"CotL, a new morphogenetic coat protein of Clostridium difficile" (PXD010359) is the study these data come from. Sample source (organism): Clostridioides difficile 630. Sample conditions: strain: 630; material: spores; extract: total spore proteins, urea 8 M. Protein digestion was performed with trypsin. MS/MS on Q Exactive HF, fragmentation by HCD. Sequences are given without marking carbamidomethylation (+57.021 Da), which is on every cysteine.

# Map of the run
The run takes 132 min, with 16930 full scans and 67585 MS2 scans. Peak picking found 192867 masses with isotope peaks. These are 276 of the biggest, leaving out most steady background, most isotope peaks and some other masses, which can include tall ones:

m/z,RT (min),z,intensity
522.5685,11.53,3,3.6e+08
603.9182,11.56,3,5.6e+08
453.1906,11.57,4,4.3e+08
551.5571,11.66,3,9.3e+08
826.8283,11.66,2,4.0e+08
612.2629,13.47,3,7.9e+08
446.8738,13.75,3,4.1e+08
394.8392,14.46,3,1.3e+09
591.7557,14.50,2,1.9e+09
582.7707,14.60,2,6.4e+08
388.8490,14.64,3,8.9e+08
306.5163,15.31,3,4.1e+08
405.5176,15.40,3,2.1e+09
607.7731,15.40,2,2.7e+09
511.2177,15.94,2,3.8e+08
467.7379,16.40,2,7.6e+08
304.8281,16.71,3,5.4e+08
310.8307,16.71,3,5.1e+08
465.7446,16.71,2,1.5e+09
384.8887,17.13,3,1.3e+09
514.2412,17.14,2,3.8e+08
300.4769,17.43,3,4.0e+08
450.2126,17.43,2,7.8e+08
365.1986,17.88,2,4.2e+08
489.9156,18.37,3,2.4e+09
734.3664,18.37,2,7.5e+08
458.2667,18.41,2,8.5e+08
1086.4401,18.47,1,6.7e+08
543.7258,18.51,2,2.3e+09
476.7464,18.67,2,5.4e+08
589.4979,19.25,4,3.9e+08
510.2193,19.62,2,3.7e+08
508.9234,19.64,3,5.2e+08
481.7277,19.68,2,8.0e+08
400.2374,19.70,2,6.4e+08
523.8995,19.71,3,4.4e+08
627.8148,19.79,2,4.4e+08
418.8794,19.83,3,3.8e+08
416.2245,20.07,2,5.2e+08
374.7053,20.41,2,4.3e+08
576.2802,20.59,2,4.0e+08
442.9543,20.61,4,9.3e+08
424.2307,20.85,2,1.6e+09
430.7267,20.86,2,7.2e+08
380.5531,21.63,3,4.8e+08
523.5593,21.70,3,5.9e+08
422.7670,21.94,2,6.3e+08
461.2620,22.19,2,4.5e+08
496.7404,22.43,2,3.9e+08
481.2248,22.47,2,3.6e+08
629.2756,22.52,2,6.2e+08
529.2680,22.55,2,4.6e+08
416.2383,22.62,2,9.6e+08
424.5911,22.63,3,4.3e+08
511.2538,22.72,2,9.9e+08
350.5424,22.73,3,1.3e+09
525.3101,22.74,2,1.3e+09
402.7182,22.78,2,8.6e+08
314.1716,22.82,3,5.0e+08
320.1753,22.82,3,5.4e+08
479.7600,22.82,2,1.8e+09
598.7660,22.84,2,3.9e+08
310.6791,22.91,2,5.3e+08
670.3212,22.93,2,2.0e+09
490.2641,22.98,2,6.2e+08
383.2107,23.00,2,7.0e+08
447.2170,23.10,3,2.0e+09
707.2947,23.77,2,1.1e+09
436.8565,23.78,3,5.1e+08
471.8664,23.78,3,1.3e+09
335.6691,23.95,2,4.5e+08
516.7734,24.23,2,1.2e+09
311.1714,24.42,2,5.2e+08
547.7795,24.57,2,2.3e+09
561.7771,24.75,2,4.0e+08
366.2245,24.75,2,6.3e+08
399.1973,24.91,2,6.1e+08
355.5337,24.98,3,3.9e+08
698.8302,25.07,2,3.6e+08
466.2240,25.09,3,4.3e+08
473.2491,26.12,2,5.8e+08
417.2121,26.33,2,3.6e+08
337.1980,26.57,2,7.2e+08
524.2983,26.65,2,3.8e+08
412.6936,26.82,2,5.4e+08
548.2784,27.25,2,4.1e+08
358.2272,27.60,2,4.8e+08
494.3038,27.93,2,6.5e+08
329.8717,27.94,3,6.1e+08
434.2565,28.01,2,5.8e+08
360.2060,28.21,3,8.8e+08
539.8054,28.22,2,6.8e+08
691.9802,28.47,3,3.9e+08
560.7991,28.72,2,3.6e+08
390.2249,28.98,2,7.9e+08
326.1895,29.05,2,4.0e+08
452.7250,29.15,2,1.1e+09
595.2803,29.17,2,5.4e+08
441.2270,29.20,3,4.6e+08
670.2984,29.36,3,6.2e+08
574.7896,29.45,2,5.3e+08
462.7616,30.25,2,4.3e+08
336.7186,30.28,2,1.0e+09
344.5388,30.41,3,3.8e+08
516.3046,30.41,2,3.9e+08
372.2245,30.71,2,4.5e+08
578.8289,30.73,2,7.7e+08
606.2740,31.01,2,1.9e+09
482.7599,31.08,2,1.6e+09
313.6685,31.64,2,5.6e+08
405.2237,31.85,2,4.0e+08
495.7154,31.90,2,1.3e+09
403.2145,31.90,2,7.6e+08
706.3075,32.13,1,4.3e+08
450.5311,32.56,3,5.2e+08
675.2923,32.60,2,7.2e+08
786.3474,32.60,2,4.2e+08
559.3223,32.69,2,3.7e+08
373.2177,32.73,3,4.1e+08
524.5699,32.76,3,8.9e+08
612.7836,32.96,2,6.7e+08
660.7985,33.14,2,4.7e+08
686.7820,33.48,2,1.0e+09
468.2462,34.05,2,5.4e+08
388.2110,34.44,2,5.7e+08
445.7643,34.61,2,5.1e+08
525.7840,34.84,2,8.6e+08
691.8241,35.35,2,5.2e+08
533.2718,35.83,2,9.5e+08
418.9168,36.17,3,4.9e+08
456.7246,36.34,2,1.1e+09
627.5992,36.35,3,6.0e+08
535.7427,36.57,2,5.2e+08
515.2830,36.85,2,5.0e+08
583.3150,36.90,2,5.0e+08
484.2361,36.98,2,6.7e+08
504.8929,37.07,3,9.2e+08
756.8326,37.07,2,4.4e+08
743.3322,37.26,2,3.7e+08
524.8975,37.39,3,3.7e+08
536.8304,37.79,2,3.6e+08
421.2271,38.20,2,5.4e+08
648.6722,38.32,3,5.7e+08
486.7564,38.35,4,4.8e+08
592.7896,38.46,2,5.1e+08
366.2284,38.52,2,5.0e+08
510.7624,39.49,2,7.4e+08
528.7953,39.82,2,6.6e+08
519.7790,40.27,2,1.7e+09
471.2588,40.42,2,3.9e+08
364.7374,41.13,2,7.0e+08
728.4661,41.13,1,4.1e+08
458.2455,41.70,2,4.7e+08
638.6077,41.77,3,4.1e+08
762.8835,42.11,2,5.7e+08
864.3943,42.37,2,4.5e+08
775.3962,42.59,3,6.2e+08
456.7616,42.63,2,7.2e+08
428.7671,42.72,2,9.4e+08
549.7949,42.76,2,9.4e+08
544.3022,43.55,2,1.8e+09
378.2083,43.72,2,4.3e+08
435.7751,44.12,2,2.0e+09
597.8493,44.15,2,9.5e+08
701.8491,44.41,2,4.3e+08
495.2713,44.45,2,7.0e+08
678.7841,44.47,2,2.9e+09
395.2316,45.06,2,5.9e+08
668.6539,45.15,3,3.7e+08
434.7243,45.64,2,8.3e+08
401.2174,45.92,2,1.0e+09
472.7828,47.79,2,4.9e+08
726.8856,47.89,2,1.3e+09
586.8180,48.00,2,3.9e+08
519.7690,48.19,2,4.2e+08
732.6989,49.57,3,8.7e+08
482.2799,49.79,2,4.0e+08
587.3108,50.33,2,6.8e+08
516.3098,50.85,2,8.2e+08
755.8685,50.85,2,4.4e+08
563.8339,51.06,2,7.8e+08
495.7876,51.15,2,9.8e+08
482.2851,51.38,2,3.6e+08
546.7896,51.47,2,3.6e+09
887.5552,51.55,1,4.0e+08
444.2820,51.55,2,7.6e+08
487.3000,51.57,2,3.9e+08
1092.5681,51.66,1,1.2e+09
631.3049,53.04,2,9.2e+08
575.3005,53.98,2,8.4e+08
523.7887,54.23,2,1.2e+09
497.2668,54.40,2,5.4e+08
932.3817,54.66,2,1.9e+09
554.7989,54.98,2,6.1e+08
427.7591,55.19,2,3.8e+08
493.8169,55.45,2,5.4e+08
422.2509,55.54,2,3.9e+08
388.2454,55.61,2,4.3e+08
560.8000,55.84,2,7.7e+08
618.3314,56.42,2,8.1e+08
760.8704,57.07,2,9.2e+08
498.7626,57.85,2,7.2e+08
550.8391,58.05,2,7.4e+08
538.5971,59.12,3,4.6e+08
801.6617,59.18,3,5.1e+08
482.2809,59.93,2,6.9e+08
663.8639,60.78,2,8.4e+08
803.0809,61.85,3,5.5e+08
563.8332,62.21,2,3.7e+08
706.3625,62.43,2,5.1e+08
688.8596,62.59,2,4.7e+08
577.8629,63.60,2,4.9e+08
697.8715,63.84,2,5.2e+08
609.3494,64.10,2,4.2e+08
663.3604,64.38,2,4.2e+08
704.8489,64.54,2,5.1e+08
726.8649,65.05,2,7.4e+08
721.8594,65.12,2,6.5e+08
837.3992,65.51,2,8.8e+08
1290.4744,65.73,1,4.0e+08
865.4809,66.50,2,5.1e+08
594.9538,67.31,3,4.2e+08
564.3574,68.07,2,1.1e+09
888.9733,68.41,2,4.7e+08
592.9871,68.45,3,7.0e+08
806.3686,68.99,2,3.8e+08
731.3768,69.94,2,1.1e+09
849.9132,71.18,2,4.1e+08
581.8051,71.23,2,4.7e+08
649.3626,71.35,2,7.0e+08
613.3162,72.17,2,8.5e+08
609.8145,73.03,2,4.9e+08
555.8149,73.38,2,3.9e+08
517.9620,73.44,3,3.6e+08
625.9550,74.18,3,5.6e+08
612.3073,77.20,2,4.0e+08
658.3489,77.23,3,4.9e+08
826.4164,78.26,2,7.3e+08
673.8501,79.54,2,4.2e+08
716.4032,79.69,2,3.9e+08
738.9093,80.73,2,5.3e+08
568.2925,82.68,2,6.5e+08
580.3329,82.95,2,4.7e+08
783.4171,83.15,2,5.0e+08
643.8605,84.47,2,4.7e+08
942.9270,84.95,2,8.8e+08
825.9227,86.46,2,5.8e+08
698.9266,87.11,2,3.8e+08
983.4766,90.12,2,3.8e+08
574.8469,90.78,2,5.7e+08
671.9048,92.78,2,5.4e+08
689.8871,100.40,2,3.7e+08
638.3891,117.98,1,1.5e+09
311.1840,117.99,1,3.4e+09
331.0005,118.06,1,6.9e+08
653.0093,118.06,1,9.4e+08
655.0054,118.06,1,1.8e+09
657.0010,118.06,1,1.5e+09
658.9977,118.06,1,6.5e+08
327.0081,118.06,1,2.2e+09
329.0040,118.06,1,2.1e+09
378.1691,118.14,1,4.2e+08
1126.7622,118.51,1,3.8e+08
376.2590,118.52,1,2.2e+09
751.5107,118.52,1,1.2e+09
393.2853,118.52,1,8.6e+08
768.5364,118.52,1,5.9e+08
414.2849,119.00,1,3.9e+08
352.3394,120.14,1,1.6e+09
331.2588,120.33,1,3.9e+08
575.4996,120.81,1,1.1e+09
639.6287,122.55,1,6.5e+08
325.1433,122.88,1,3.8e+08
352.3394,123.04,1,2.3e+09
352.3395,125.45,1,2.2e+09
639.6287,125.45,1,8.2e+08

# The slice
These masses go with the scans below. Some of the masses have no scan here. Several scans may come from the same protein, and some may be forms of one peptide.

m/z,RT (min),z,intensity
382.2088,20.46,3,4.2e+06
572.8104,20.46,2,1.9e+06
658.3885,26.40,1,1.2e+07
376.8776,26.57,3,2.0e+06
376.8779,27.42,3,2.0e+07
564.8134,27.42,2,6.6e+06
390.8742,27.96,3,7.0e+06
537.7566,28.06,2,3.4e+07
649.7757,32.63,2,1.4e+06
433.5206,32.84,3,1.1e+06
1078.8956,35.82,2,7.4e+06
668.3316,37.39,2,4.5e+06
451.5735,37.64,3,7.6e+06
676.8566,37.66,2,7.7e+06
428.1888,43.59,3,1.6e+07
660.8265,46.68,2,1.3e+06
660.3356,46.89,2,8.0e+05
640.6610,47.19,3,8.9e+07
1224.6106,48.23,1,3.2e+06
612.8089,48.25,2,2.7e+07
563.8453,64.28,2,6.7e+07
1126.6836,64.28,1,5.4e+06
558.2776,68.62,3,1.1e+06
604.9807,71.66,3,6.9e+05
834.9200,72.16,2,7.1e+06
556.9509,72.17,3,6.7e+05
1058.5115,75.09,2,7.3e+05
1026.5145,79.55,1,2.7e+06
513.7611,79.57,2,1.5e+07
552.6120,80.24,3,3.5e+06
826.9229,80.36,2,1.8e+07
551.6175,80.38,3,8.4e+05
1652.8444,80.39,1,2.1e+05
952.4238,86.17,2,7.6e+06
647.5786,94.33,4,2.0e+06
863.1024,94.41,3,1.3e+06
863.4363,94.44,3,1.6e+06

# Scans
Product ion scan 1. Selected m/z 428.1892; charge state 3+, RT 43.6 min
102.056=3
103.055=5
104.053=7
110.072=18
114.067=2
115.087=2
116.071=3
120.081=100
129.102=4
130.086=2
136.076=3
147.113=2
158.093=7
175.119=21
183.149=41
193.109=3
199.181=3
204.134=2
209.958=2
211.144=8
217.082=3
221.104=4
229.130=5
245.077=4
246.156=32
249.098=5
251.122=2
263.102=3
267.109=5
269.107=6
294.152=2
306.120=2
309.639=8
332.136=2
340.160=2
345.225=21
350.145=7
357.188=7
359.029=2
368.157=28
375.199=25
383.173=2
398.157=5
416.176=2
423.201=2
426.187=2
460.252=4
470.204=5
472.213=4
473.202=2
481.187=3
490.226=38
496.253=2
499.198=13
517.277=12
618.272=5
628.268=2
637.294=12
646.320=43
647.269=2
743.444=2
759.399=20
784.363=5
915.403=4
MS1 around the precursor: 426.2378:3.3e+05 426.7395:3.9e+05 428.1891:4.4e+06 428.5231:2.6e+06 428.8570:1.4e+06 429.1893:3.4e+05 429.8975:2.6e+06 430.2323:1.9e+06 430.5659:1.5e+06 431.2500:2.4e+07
Matched peaks: 175.119 = y1, 246.156 = y2, 375.199 = y3, 490.226 = y4, 637.294 = y5, 784.363 = y6, 915.403 = y7, 368.157 = b3, 499.198 = b4, 158.093 = y1-17, 229.130 = y2-17, 357.188 = y3-18, 472.213 = y4-18, 473.202 = y4-17, 350.145 = b3-18, 481.187 = b4-18, 340.160 = a3, 217.082 = internal-DE-28, 245.077 = internal-DE, 249.098 = internal-EH-18, 263.102 = internal-FD, 267.109 = internal-EH, 269.107 = internal-HM, 416.176 = internal-HMF, 426.187 = internal-MFF, 102.056 = imm. E, 104.053 = imm. M, 110.072 = imm. H, 120.081 = imm. F
Rank 1: TEHMFFDEAR, high, 99%

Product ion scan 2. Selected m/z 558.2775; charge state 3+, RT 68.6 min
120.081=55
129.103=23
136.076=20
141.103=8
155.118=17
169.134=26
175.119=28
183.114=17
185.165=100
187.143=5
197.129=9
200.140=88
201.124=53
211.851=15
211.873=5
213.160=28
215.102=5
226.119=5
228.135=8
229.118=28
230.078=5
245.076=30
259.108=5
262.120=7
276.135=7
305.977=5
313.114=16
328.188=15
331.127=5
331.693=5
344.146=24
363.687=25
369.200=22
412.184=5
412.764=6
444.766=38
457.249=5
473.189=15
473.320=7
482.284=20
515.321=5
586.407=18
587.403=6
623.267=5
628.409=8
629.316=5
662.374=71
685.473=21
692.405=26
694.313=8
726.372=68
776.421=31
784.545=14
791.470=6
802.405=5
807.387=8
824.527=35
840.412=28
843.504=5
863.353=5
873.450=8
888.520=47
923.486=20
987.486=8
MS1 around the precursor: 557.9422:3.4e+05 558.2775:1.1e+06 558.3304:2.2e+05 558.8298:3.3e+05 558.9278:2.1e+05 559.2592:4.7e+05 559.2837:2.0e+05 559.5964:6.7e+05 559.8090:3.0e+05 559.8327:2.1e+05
Matched peaks: 175.119 = y1, 369.200 = y3, 482.284 = y4, 629.316 = y5, 726.372 = y6, 363.687 = y6(2+), 840.412 = y7, 987.486 = y8, 213.160 = b2, 328.188 = b3, 662.374 = y6-64, 331.693 = y6-64(2+), 776.421 = y7-64, 923.486 = y8-64, 185.165 = a2, 344.146 = internal-DLD, 473.189 = internal-DLDE, 120.081 = imm. F
Rank 1: IVDLDEFNPM(+15.99)LGHR picked at isotope +1, high, 99%

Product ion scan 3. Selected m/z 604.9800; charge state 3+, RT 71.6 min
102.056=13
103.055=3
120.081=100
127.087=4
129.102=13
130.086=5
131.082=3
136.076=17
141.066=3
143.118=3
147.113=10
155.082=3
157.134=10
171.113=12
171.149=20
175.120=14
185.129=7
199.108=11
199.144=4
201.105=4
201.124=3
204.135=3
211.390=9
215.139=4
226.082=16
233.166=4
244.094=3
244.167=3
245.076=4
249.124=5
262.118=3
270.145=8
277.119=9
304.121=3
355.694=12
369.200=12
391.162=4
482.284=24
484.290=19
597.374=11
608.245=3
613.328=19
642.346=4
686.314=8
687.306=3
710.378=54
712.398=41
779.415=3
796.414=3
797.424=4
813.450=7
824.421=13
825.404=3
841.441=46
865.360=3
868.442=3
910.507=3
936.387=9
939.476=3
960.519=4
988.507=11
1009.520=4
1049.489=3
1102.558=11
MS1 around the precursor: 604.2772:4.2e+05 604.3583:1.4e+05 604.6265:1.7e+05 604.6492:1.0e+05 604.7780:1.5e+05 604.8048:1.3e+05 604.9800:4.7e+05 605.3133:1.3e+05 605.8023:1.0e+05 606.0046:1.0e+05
Matched peaks: 175.120 = y1, 369.200 = y3, 482.284 = y4, 613.328 = y5, 710.378 = y6, 355.694 = y6(2+), 824.421 = y7, 484.290 = b4, 597.374 = b5, 712.398 = b6, 841.441 = b7, 988.507 = b8, 1102.558 = b9, 127.087 = b2-17(2+), 813.450 = a7, 960.519 = a8, 143.118 = internal-LG-28, 171.113 = internal-LG, 245.076 = internal-DE, 249.124 = internal-EF-28, 262.118 = internal-FN, 277.119 = internal-EF, 391.162 = internal-EFN, 102.056 = imm. E, 120.081 = imm. F
Rank 1: RIVDLDEFNPMLGHR picked at isotope +1, high, 99%

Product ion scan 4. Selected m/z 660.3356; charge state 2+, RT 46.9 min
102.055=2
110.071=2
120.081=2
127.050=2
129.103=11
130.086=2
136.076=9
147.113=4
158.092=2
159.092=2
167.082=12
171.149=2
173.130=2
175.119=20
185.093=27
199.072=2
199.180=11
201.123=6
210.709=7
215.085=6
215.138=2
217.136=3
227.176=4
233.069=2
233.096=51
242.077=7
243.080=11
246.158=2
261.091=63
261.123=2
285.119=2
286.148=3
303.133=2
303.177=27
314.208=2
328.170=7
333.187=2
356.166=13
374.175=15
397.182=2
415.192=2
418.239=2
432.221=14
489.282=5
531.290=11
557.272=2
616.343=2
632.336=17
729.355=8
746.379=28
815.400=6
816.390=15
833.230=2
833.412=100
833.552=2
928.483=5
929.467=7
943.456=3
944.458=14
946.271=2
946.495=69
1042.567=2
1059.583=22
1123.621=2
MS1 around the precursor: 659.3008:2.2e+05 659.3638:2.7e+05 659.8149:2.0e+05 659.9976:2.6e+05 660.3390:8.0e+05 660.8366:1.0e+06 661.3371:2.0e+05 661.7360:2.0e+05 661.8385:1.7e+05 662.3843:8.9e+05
Matched peaks: 175.119 = y1, 303.177 = y2, 432.221 = y3, 531.290 = y4, 632.336 = y5, 746.379 = y6, 833.412 = y7, 946.495 = y8, 1059.583 = y9, 261.091 = b2, 374.175 = b3, 158.092 = y1-17, 286.148 = y2-17, 415.192 = y3-17, 729.355 = y6-17, 815.400 = y7-18, 816.390 = y7-17, 928.483 = y8-18, 929.467 = y8-17, 243.080 = b2-18, 356.166 = b3-18, 102.055 = a1, 233.096 = a2, 173.130 = internal-LS-28, 199.180 = internal-IL-28, 201.123 = internal-LS, 227.176 = internal-IL, 285.119 = internal-SNT-18, 303.133 = internal-SNT, 314.208 = internal-ILS
Rank 1: EMILSNTVEQR, high, 99%

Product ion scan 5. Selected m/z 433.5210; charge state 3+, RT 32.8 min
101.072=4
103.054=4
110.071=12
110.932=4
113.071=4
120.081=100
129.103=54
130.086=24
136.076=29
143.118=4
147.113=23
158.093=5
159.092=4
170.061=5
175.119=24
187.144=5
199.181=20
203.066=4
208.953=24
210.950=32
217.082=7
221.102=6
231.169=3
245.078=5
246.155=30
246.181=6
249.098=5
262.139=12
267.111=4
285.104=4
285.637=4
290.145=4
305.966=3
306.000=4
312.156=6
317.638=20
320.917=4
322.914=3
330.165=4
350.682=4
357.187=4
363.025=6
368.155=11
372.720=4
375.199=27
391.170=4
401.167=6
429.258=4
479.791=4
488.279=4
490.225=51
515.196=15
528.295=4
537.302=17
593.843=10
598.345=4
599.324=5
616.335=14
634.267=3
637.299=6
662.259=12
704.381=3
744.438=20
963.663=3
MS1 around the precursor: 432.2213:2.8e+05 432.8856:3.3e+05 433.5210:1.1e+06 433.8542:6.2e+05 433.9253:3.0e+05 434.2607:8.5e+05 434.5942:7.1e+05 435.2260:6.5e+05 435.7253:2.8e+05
Relative to scan 1, this peptide measures about 16.00 Da heavier. The peaks in common include scan 1's b3, y1, y2, y3, y4 and y5. Shifted by that mass: scan 1's b4 to 515.196.
Matched peaks: 175.119 = y1, 246.155 = y2, 375.199 = y3, 490.225 = y4, 637.299 = y5, 368.155 = b3, 515.196 = b4, 662.259 = b5, 158.093 = y1-17, 357.187 = y3-18, 634.267 = a5, 110.071 = imm. H, 120.081 = imm. F
Rank 1: TEHM(+15.99)FFDEAR, high, 99%

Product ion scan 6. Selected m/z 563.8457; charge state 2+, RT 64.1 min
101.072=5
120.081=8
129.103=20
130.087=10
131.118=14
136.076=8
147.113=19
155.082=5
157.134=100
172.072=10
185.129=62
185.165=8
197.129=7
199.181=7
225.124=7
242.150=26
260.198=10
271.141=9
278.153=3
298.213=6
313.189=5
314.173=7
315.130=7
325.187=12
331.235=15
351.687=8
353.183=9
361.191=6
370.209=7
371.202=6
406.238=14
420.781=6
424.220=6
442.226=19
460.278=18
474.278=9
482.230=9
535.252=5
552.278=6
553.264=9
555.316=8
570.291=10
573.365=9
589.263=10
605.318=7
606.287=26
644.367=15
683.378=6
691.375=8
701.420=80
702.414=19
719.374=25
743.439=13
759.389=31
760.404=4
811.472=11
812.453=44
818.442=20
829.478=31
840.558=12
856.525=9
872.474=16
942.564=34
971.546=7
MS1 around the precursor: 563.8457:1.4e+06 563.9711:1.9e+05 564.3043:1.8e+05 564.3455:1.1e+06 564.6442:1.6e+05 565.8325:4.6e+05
Matched peaks: 147.113 = y1, 260.198 = y2, 331.235 = y3, 460.278 = y4, 573.365 = y5, 701.420 = y7, 829.478 = y8, 942.564 = y9, 185.129 = b2, 298.213 = b3, 129.103 = y1-18, 130.087 = y1-17, 811.472 = y8-18, 812.453 = y8-17, 406.238 = y8-18(2+), 157.134 = a2, 242.150 = internal-IQ, 314.173 = internal-AIE, 370.209 = internal-IQGA, 101.072 = imm. Q
Rank 1: AIIQGAIEAIK, high, 99%

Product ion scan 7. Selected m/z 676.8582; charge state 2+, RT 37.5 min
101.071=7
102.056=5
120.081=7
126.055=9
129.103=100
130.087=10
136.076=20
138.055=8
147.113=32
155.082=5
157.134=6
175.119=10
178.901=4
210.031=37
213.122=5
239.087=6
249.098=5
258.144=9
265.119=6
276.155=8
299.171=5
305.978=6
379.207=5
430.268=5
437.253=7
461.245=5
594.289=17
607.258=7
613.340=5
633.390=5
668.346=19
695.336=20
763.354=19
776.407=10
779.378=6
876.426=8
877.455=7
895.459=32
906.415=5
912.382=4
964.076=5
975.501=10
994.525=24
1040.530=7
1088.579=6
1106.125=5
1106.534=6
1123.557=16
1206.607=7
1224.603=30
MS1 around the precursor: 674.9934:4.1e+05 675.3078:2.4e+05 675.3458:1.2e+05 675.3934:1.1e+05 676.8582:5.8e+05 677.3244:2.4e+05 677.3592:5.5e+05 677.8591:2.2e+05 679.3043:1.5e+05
Matched peaks: 147.113 = y1, 276.155 = y2, 594.289 = y5, 695.336 = y6, 895.459 = y8, 994.525 = y9, 1123.557 = y10, 1224.603 = y11, 1206.607 = b11, 129.103 = y1-18, 130.087 = y1-17, 258.144 = y2-18, 877.455 = y8-18, 1106.534 = y10-17, 213.122 = b2-17, 668.346 = prec-17(2+), 102.056 = imm. E, 120.081 = imm. F
Rank 1: KTEVSLTGNFEK, high, 99%

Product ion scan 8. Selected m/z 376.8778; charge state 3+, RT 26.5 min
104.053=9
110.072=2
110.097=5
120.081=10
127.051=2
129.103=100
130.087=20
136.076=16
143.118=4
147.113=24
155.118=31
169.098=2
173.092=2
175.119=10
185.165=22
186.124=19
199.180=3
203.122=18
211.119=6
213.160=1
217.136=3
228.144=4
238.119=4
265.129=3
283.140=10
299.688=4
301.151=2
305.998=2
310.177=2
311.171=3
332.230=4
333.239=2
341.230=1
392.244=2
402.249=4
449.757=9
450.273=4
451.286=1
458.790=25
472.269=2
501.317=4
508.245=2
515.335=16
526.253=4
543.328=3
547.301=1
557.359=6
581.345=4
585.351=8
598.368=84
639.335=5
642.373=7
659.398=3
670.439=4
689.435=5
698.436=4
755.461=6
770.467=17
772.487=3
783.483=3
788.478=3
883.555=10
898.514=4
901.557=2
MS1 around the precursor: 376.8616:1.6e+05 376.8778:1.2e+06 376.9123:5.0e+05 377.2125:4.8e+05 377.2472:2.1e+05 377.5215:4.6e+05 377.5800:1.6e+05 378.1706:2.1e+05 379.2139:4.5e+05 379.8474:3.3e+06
Matched peaks: 175.119 = y1, 402.249 = y3, 501.317 = y4, 598.368 = y5, 299.688 = y5(2+), 783.483 = y7, 392.244 = y7(2+), 898.514 = y8, 449.757 = y8(2+), 581.345 = y5-17, 203.122 = a2, 301.151 = internal-DGK, 311.171 = internal-PVN, 104.053 = imm. M
Rank 1: VMDGKPVNIR, high, 99%

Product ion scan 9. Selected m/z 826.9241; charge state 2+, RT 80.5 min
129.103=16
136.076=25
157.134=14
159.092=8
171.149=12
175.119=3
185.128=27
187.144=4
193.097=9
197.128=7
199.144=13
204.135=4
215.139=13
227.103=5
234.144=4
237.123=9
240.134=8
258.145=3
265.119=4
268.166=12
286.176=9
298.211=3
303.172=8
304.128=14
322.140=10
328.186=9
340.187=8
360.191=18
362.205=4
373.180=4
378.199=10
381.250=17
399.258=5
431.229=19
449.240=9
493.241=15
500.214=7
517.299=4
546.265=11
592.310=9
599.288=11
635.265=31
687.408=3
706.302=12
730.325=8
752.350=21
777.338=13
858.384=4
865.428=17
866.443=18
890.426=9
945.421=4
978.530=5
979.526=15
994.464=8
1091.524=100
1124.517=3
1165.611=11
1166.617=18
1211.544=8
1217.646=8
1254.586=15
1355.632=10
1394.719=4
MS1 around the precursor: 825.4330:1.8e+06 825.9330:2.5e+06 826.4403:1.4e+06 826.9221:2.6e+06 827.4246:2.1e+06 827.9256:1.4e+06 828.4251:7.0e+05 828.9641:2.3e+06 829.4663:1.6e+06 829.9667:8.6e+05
Matched peaks: 234.144 = y2, 362.205 = y3, 493.241 = y4, 592.310 = y5, 752.350 = y6, 865.428 = y7, 994.464 = y8, 1091.524 = y9, 546.265 = y9(2+), 1254.586 = y10, 1355.632 = y11, 185.128 = b2, 298.211 = b3, 399.258 = b4, 129.103 = y1-18, 381.250 = b4-18, 157.134 = a2, 187.144 = internal-IT-28, 197.128 = internal-IT-18, 215.139 = internal-IT, 227.103 = internal-PE, 237.123 = internal-TY-28, 265.119 = internal-TY, 268.166 = internal-AIT-18, 286.176 = internal-AIT, 340.187 = internal-PEI, 360.191 = internal-ITY-18, 378.199 = internal-ITY, 449.240 = internal-AITY, 500.214 = internal-PEIC, 599.288 = internal-PEICV, 730.325 = internal-PEICVM, 136.076 = imm. Y
Rank 1: LAITYPEICVMQSK, high, 99%
Probable second peptide in the scan: VVELSSFIAAPCCAK (2+), giving 199.144 = b2, 328.186 = b3, 635.265 = y5, 706.302 = y6, 777.338 = y7, 890.426 = y8, 1124.517 = y10

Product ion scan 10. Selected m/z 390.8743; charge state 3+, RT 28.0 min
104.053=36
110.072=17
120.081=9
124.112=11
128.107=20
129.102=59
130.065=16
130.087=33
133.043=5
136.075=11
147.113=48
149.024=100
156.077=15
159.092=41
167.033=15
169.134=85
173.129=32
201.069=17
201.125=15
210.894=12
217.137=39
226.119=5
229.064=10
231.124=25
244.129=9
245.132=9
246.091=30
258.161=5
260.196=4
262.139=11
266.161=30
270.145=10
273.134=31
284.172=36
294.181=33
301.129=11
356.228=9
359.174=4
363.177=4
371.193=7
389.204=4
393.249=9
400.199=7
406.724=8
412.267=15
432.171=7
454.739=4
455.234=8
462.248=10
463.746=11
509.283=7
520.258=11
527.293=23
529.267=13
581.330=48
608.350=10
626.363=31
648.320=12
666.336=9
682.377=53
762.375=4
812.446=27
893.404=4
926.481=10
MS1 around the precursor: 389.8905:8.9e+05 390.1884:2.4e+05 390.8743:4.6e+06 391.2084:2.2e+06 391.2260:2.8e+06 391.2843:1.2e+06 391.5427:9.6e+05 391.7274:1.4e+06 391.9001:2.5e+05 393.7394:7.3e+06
Matched peaks: 147.113 = y1, 284.172 = y2, 412.267 = y3, 527.293 = y4, 626.363 = y5, 812.446 = y6, 406.724 = y6(2+), 926.481 = y7, 463.746 = y7(2+), 529.267 = y8(2+), 245.132 = b2, 359.174 = b3, 129.102 = y1-18, 130.087 = y1-17, 266.161 = y2-18, 509.283 = y4-18, 608.350 = y5-18, 454.739 = y7-18(2+), 455.234 = y7-17(2+), 520.258 = y8-18(2+), 217.137 = a2, 400.199 = internal-NWV, 432.171 = internal-MNW, 104.053 = imm. M, 110.072 = imm. H, 159.092 = imm. W
Rank 1: LMNWVDKHK, high, 99%
Probable second peptide in the scan: VTSTVFK (2+), giving 201.125 = b2, 294.181 = y2, 389.204 = b4, 393.249 = y3, 581.330 = y5, 682.377 = y6

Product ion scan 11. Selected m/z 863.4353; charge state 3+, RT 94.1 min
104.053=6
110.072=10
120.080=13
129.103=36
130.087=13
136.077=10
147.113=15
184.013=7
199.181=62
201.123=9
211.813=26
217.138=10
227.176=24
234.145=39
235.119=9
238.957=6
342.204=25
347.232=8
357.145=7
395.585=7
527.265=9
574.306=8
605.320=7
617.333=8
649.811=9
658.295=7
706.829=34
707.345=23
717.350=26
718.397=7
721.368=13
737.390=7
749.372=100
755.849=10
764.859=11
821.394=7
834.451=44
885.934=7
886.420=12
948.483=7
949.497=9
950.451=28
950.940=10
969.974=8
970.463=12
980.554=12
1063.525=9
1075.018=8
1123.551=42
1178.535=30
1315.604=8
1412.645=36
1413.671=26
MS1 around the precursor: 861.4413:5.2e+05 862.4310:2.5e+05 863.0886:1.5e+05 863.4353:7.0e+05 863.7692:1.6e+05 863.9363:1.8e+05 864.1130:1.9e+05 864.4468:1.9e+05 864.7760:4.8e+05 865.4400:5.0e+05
Matched peaks: 147.113 = y1, 234.145 = y2, 347.232 = y3, 605.320 = y5, 718.397 = y6, 948.483 = y8, 1063.525 = y9, 1178.535 = y10, 1315.604 = y11, 658.295 = y11(2+), 1412.645 = y12, 706.829 = y12(2+), 969.974 = y16(2+), 1075.018 = y18(2+), 1123.551 = y19(2+), 749.372 = y19(3+), 227.176 = b2, 342.204 = b3, 129.103 = y1-18, 130.087 = y1-17, 199.181 = a2, 201.123 = internal-LS, 235.119 = internal-PH, 527.265 = internal-LHEF, 721.368 = internal-PPLHEF, 110.072 = imm. H, 120.080 = imm. F
Rank 1: LLDPPLHEFLPHDDETIEELSK picked at isotope +1, high, 99%

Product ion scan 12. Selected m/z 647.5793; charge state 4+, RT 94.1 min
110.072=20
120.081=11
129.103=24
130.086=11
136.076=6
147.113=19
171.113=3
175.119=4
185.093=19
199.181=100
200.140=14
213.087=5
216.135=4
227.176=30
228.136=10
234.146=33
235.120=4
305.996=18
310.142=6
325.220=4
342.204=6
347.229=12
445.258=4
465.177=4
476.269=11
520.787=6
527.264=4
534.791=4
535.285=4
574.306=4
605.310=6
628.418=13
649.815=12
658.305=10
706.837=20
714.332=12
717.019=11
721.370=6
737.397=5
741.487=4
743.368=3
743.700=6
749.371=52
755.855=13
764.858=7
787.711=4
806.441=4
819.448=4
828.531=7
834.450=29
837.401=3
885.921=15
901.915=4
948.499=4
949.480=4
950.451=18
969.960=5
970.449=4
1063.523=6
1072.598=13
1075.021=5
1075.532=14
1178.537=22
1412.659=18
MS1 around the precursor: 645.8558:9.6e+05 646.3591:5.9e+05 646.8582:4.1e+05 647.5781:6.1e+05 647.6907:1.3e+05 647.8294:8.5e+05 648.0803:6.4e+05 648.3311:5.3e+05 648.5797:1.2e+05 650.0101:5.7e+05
Matched peaks: 147.113 = y1, 234.146 = y2, 347.229 = y3, 476.269 = y4, 605.310 = y5, 819.448 = y7, 948.499 = y8, 1063.523 = y9, 1178.537 = y10, 658.305 = y11(2+), 1412.659 = y12, 706.837 = y12(2+), 969.960 = y16(2+), 1075.021 = y18(2+), 717.019 = y18(3+), 749.371 = y19(3+), 787.711 = y20(3+), 227.176 = b2, 342.204 = b3, 129.103 = y1-18, 130.086 = y1-17, 216.135 = y2-18, 199.181 = a2, 185.093 = internal-DP-28, 213.087 = internal-DP, 235.120 = internal-PH, 310.142 = internal-DPP, 445.258 = internal-PPLH, 465.177 = internal-PHDD, 527.264 = internal-LHEF, 721.370 = internal-PPLHEF, 737.397 = internal-PLHEFL, 110.072 = imm. H, 120.081 = imm. F
Rank 1: LLDPPLHEFLPHDDETIEELSK, high, 99%

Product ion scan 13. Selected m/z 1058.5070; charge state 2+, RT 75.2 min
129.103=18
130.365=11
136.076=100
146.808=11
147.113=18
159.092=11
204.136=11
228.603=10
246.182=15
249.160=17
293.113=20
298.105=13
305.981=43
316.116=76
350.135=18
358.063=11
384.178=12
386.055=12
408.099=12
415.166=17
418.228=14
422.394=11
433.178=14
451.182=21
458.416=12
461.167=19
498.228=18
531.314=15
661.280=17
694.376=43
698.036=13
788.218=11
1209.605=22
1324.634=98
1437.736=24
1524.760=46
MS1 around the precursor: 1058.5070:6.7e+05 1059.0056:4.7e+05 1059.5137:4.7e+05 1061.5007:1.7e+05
Matched peaks: 147.113 = y1, 246.182 = y2, 418.228 = y4, 531.314 = y5, 694.376 = y6, 1209.605 = y12, 1324.634 = y13, 1437.736 = y14, 1524.760 = y15, 316.116 = b3, 129.103 = y1-18, 298.105 = b3-18, 461.167 = b4-18, 661.280 = b6-18, 293.113 = internal-EY, 350.135 = internal-GEY, 136.076 = imm. Y
Rank 1: EGEYISIDGSTGNVYLGDVK, high, 99%

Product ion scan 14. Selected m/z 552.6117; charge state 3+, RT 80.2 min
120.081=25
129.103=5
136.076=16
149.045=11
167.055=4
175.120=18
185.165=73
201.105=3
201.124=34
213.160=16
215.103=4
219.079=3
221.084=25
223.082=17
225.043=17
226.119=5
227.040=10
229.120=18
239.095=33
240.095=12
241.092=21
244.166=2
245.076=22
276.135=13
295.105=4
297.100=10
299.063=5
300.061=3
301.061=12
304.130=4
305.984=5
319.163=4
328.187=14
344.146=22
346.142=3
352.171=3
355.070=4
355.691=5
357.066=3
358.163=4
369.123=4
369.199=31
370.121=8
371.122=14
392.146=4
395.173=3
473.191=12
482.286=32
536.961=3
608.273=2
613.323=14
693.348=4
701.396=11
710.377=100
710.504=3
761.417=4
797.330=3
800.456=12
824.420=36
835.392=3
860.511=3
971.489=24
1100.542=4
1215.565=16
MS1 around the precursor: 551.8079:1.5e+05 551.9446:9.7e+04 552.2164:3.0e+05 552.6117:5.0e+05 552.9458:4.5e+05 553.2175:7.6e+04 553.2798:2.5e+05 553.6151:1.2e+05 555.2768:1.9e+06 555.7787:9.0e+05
Matched peaks: 175.120 = y1, 369.199 = y3, 482.286 = y4, 613.323 = y5, 710.377 = y6, 355.691 = y6(2+), 824.420 = y7, 971.489 = y8, 1100.542 = y9, 1215.565 = y10, 608.273 = y10(2+), 213.160 = b2, 328.187 = b3, 352.171 = y3-17, 693.348 = y6-17, 185.165 = a2, 201.124 = internal-DL-28, 215.103 = internal-VD, 229.120 = internal-DL, 245.076 = internal-DE, 344.146 = internal-DLD, 358.163 = internal-LDE, 392.146 = internal-DEF, 473.191 = internal-DLDE, 120.081 = imm. F
Rank 1: IVDLDEFNPMLGHR, high, 99%

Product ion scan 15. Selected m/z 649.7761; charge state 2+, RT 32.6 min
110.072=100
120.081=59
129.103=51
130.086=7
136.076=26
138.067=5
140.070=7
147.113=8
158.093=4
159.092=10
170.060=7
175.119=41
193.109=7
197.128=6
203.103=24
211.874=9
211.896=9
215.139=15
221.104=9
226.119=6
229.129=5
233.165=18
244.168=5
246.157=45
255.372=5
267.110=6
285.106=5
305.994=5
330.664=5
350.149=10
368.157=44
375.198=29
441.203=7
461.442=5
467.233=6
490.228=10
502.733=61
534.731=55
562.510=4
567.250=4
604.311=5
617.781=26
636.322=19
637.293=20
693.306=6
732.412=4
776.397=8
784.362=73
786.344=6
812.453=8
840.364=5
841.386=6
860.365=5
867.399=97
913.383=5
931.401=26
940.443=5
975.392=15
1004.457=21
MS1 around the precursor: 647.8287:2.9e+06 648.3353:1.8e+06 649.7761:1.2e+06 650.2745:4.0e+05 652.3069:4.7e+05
Same neutral mass as scan 5, in a different charge state and at about the same time. Recurring here: that scan's b3, y1, y2, y3, y4 and y5.
Matched peaks: 175.119 = y1, 246.157 = y2, 375.198 = y3, 490.228 = y4, 637.293 = y5, 784.362 = y6, 931.401 = y7, 534.731 = y8(2+), 368.157 = b3, 158.093 = y1-17, 229.129 = y2-17, 867.399 = y7-64, 913.383 = y7-18, 1004.457 = y8-64, 502.733 = y8-64(2+), 350.149 = b3-18, 203.103 = a2, 617.781 = prec-64(2+), 267.110 = internal-EH, 110.072 = imm. H, 120.081 = imm. F
Rank 1: TEHM(+15.99)FFDEAR, high, 99%

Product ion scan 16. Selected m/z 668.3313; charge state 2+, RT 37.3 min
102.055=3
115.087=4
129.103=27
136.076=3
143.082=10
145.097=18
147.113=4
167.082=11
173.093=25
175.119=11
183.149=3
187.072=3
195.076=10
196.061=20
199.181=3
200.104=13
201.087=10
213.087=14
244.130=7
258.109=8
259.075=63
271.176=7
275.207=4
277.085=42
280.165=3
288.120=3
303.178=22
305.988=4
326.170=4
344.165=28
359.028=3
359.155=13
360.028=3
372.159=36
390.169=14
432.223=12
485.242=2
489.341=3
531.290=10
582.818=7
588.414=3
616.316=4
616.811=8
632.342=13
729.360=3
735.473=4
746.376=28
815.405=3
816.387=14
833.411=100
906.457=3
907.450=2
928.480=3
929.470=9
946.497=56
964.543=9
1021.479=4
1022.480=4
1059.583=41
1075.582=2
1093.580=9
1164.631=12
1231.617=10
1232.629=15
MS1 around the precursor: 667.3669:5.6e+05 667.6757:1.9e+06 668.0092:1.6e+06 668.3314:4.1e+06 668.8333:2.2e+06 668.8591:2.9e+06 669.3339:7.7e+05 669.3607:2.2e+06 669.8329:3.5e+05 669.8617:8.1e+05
Relative to scan 4, the neutral mass is about 15.99 Da heavier. Recurring here: that scan's y2, y3, y4, y5, y6, y7, y8 and y9. Shifted by that mass: scan 4's b2 to 277.085, b3 to 390.169.
Matched peaks: 175.119 = y1, 303.178 = y2, 432.223 = y3, 531.290 = y4, 632.342 = y5, 746.376 = y6, 833.411 = y7, 946.497 = y8, 1059.583 = y9, 277.085 = b2, 390.169 = b3, 729.360 = y6-17, 815.405 = y7-18, 816.387 = y7-17, 928.480 = y8-18, 929.470 = y8-17, 213.087 = b2-64, 259.075 = b2-18, 326.170 = b3-64, 372.159 = b3-18, 485.242 = b4-18, 102.055 = a1, 258.109 = internal-EQ
Rank 1: EM(+15.99)ILSNTVEQR, high, 99%
Probable second peptide in the scan: TAAENDFVTLKK (2+), giving 147.113 = y1, 173.093 = b2, 244.130 = b3, 275.207 = y2, 489.341 = y4, 735.473 = y6, 964.543 = y8, 1164.631 = y10

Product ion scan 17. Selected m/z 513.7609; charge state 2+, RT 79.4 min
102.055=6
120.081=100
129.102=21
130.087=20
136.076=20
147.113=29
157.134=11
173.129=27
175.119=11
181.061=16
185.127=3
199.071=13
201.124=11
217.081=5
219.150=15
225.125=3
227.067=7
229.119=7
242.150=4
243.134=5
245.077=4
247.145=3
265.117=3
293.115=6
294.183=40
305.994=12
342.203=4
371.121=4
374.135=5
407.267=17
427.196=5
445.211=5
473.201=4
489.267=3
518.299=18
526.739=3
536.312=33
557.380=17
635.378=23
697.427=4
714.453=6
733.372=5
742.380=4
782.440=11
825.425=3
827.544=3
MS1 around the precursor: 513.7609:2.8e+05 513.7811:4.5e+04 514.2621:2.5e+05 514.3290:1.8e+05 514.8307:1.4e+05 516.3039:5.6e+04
Matched peaks: 147.113 = y1, 294.183 = y2, 407.267 = y3, 536.312 = y4, 635.378 = y5, 782.440 = y6, 245.077 = b2, 129.102 = y1-18, 130.087 = y1-17, 518.299 = y4-18, 227.067 = b2-18, 374.135 = b3-18, 473.201 = b4-18, 102.055 = a1, 217.081 = a2, 201.124 = internal-VE-28, 219.150 = internal-FV-28, 225.125 = internal-EL-18, 229.119 = internal-VE, 243.134 = internal-EL, 247.145 = internal-FV, 342.203 = internal-VEL, 120.081 = imm. F
Rank 1: EDFVELFK, high, 99%

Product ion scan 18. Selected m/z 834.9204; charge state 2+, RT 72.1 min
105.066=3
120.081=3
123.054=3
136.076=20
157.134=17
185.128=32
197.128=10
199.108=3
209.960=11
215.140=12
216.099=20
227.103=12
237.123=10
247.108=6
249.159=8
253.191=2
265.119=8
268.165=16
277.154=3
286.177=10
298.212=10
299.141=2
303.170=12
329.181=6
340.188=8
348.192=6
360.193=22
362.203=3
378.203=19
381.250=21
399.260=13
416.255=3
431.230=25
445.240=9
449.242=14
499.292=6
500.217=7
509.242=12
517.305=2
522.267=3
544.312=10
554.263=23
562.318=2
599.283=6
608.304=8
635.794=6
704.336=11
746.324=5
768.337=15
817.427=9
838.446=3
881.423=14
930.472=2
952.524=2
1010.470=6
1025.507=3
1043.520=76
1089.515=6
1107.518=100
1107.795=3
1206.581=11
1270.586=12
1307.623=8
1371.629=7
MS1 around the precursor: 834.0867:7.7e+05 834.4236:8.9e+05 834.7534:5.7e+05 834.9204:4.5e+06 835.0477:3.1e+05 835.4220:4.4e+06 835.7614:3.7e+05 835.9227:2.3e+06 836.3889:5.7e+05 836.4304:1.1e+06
Compared with scan 9, this peptide measures about 15.99 Da heavier. The peaks in common include scan 9's b2, b3, b4 and y3. Moved by the same mass: scan 9's y4 to 509.242, y5 to 608.304, y6 to 768.337, y7 to 881.423, y8 to 1010.470.
Matched peaks: 362.203 = y3, 509.242 = y4, 608.304 = y5, 768.337 = y6, 881.423 = y7, 1010.470 = y8, 1107.518 = y9, 554.263 = y9(2+), 1270.586 = y10, 635.794 = y10(2+), 1371.629 = y11, 185.128 = b2, 298.212 = b3, 399.260 = b4, 562.318 = b5, 445.240 = y4-64, 704.336 = y6-64, 817.427 = y7-64, 1089.515 = y9-18, 522.267 = y9-64(2+), 1206.581 = y10-64, 1307.623 = y11-64, 381.250 = b4-18, 544.312 = b5-18, 1043.520 = b9-18, 157.134 = a2, 197.128 = internal-IT-18, 199.108 = internal-PE-28, 215.140 = internal-IT, 216.099 = internal-QS, 227.103 = internal-PE, 237.123 = internal-TY-28, 247.108 = internal-TY-18, 265.119 = internal-TY, 268.165 = internal-AIT-18, 286.177 = internal-AIT, 340.188 = internal-PEI, 360.193 = internal-ITY-18, 378.203 = internal-ITY, 449.242 = internal-AITY, 500.217 = internal-PEIC, 599.283 = internal-PEICV, 746.324 = internal-PEICVM(+15.99), 136.076 = imm. Y
Rank 1: LAITYPEICVM(+15.99)QSK, high, 99%

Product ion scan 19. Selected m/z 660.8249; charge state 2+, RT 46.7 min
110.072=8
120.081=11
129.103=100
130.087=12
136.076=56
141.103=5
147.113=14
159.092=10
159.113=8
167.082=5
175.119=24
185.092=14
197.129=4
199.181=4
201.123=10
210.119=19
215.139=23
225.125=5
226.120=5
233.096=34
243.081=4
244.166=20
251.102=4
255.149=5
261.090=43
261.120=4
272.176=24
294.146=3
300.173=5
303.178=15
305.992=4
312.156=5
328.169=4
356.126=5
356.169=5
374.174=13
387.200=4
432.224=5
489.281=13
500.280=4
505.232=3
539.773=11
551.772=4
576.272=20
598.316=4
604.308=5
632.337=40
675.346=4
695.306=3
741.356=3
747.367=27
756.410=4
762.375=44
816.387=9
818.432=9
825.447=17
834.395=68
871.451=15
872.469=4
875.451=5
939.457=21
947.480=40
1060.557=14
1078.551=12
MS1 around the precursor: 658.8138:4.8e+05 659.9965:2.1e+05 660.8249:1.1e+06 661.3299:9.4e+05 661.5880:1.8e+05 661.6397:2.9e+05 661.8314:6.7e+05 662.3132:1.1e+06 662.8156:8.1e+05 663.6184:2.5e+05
Against scan 4, the neutral mass is about 0.98 Da heavier. Shared peaks include that scan's b2, b3, y1, y2, y3 and y5. Moved by the same mass: that scan's y6 to 747.367, y7 to 834.395, y8 to 947.480, y9 to 1060.557.
Matched peaks: 175.119 = y1, 303.178 = y2, 432.224 = y3, 632.337 = y5, 747.367 = y6, 834.395 = y7, 947.480 = y8, 1060.557 = y9, 261.090 = b2, 374.174 = b3, 816.387 = y7-18, 243.081 = b2-18, 233.096 = a2
Rank 1: EMILSN(+0.98)TVEQR, high, 99%

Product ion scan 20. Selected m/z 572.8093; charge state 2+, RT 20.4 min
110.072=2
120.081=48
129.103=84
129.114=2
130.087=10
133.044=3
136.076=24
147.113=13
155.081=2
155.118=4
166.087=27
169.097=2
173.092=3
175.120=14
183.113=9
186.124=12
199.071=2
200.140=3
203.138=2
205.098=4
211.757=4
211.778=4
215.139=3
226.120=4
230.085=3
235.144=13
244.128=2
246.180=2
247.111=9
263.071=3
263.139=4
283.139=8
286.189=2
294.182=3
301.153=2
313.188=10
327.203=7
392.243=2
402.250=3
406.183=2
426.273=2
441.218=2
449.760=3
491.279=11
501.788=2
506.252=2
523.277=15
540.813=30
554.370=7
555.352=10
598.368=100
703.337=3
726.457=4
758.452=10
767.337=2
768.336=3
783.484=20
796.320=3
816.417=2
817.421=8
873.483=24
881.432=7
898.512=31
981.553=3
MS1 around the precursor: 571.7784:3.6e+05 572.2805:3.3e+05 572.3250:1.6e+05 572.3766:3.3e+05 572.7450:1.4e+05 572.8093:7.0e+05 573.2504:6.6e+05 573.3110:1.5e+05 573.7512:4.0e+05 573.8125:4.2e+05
Against scan 8, this peptide measures about 15.99 Da heavier. Shared peaks include that scan's y1, y3, y5, y7, y7(2+), y8 and y8(2+).
Matched peaks: 175.120 = y1, 402.250 = y3, 598.368 = y5, 726.457 = y6, 783.484 = y7, 392.243 = y7(2+), 898.512 = y8, 449.760 = y8(2+), 523.277 = y9(2+), 247.111 = b2, 981.553 = y9-64, 491.279 = y9-64(2+), 183.113 = b2-64, 540.813 = prec-64(2+), 301.153 = internal-DGK, 327.203 = internal-VNI, 129.114 = imm. R
Rank 1: VM(+15.99)DGKPVNIR, high, 99%

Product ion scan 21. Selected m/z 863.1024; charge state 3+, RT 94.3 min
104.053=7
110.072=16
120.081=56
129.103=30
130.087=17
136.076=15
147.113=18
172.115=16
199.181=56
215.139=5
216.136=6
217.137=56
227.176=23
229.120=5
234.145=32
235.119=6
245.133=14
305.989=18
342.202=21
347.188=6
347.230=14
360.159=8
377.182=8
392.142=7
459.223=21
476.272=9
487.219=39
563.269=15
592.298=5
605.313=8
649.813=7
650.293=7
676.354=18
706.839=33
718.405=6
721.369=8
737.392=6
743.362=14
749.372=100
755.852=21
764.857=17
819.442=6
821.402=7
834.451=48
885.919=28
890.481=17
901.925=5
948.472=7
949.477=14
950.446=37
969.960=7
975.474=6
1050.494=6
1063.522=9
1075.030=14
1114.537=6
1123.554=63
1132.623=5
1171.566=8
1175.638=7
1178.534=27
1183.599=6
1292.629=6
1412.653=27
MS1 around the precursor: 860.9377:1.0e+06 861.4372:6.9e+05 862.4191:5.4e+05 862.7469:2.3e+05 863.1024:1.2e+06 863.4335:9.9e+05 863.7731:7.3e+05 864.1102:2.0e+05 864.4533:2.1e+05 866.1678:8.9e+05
The same neutral mass as scan 12, at another charge and at about the same time. Shared peaks include scan 12's y7, y9, y10, y12, y12(2+), y16(2+), y18(2+) and y19(3+).
Matched peaks: 147.113 = y1, 234.145 = y2, 347.230 = y3, 476.272 = y4, 605.313 = y5, 718.405 = y6, 819.442 = y7, 948.472 = y8, 1063.522 = y9, 1178.534 = y10, 1412.653 = y12, 706.839 = y12(2+), 969.960 = y16(2+), 1075.030 = y18(2+), 1123.554 = y19(2+), 749.372 = y19(3+), 227.176 = b2, 342.202 = b3, 1175.638 = b10, 129.103 = y1-18, 130.087 = y1-17, 216.136 = y2-18, 1114.537 = y19-18(2+), 199.181 = a2, 215.139 = internal-TI, 229.120 = internal-LD, 235.119 = internal-PH, 721.369 = internal-PPLHEF, 110.072 = imm. H, 120.081 = imm. F
Rank 1: LLDPPLHEFLPHDDETIEELSK, high, 99%

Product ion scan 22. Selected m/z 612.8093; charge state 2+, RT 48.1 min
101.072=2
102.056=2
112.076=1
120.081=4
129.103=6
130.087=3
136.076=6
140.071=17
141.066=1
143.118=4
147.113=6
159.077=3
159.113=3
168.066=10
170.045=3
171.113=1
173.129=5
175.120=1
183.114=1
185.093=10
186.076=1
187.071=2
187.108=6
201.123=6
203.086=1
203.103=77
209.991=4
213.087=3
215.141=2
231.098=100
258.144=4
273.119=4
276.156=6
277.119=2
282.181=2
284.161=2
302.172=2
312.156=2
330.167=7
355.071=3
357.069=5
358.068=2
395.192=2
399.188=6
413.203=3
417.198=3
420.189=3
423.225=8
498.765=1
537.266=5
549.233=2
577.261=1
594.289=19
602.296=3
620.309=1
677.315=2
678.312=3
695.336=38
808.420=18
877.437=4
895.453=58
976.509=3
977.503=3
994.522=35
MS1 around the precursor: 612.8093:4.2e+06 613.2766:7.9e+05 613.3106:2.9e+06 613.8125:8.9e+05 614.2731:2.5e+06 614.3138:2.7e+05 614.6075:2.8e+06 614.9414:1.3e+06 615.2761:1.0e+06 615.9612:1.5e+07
Against scan 7, the neutral mass is about 128.10 Da lighter. The peaks in common include scan 7's y1, y2, y5, y6, y8 and y9.
Matched peaks: 147.113 = y1, 276.156 = y2, 423.225 = y3, 537.266 = y4, 594.289 = y5, 695.336 = y6, 808.420 = y7, 895.453 = y8, 994.522 = y9, 231.098 = b2, 330.167 = b3, 417.198 = b4, 129.103 = y1-18, 130.087 = y1-17, 258.144 = y2-18, 577.261 = y5-17, 678.312 = y6-17, 877.437 = y8-18, 976.509 = y9-18, 977.503 = y9-17, 213.087 = b2-18, 312.156 = b3-18, 399.188 = b4-18, 203.103 = a2, 302.172 = a3, 141.066 = internal-TG-18, 159.077 = internal-TG, 159.113 = internal-VS-28, 173.129 = internal-SL-28, 183.114 = internal-SL-18, 187.108 = internal-VS, 201.123 = internal-SL, 215.141 = internal-LT, 273.119 = internal-TGN, 277.119 = internal-FE, 420.189 = internal-TGNF, 102.056 = imm. E, 120.081 = imm. F
Rank 1: TEVSLTGNFEK, high, 99%

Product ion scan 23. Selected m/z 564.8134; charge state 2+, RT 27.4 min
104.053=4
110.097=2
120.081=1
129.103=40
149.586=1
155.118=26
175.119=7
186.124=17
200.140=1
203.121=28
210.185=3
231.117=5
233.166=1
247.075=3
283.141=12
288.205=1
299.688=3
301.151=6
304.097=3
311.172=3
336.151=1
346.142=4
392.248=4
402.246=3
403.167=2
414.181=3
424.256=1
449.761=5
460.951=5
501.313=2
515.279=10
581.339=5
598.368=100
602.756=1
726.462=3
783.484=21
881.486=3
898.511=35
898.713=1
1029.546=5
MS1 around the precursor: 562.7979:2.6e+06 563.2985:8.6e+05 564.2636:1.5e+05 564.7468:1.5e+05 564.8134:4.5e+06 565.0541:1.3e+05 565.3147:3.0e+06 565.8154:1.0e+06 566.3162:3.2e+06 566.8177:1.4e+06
The same neutral mass as scan 8, at another charge. Recurring here: scan 8's y3, y4, y5, y5(2+), y7, y7(2+), y8 and y8(2+).
Matched peaks: 175.119 = y1, 288.205 = y2, 402.246 = y3, 501.313 = y4, 598.368 = y5, 299.688 = y5(2+), 726.462 = y6, 783.484 = y7, 392.248 = y7(2+), 898.511 = y8, 449.761 = y8(2+), 1029.546 = y9, 515.279 = y9(2+), 231.117 = b2, 346.142 = b3, 403.167 = b4, 581.339 = y5-17, 881.486 = y8-17, 203.121 = a2, 186.124 = internal-GK, 247.075 = internal-MD, 301.151 = internal-DGK, 304.097 = internal-MDG, 311.172 = internal-PVN, 424.256 = internal-PVNI, 104.053 = imm. M
Rank 1: VMDGKPVNIR, high, 99%

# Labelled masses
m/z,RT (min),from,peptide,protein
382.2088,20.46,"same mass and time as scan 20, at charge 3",VM(+15.99)DGKPVNIR,ppdK
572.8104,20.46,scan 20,VM(+15.99)DGKPVNIR,ppdK
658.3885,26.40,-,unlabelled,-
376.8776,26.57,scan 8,VMDGKPVNIR,ppdK
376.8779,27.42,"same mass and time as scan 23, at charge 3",VMDGKPVNIR,ppdK
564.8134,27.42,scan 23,VMDGKPVNIR,ppdK
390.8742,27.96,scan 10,LMNWVDKHK,ppdK
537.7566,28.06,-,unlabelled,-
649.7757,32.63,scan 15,TEHM(+15.99)FFDEAR,ppdK
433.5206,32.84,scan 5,TEHM(+15.99)FFDEAR,ppdK
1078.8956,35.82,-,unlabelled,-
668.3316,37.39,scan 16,EM(+15.99)ILSNTVEQR,ppdK
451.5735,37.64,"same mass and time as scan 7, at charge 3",KTEVSLTGNFEK,ppdK
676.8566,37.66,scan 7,KTEVSLTGNFEK,ppdK
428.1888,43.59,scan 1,TEHMFFDEAR,ppdK
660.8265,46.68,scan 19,EMILSN(+0.98)TVEQR,ppdK
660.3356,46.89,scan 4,EMILSNTVEQR,ppdK
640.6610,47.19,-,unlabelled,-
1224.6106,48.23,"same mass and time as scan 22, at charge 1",TEVSLTGNFEK,ppdK
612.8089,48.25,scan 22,TEVSLTGNFEK,ppdK
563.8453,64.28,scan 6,AIIQGAIEAIK,ppdK
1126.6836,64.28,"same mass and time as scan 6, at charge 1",AIIQGAIEAIK,ppdK
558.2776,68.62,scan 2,IVDLDEFNPM(+15.99)LGHR picked at isotope +1,ppdK
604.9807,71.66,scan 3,RIVDLDEFNPMLGHR picked at isotope +1,ppdK
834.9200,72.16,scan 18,LAITYPEICVM(+15.99)QSK,ppdK
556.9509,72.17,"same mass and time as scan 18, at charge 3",LAITYPEICVM(+15.99)QSK,ppdK
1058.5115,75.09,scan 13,EGEYISIDGSTGNVYLGDVK,ppdK
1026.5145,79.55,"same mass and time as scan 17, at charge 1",EDFVELFK,ppdK
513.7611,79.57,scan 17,EDFVELFK,ppdK
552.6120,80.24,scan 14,IVDLDEFNPMLGHR,ppdK
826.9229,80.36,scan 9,LAITYPEICVMQSK,ppdK
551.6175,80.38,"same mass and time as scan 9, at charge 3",LAITYPEICVMQSK,ppdK
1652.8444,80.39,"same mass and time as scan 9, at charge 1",LAITYPEICVMQSK,ppdK
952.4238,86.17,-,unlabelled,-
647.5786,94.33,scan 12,LLDPPLHEFLPHDDETIEELSK,ppdK
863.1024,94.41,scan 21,LLDPPLHEFLPHDDETIEELSK,ppdK
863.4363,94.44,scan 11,LLDPPLHEFLPHDDETIEELSK picked at isotope +1,ppdK

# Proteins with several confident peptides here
- Scans 1, 2, 3, 4, 5, 6, 7, 8, 9, 10, 11, 12, 13, 14, 15, 16, 17, 18, 19, 20, 21, 22 and 23: 13 peptides of Pyruvate, phosphate dikinase (ppdK, Q181Z4). These scans cover residues 493-533, 563-572, 578-588, 601-640, 652-666 and 670-694 of its 875 residues.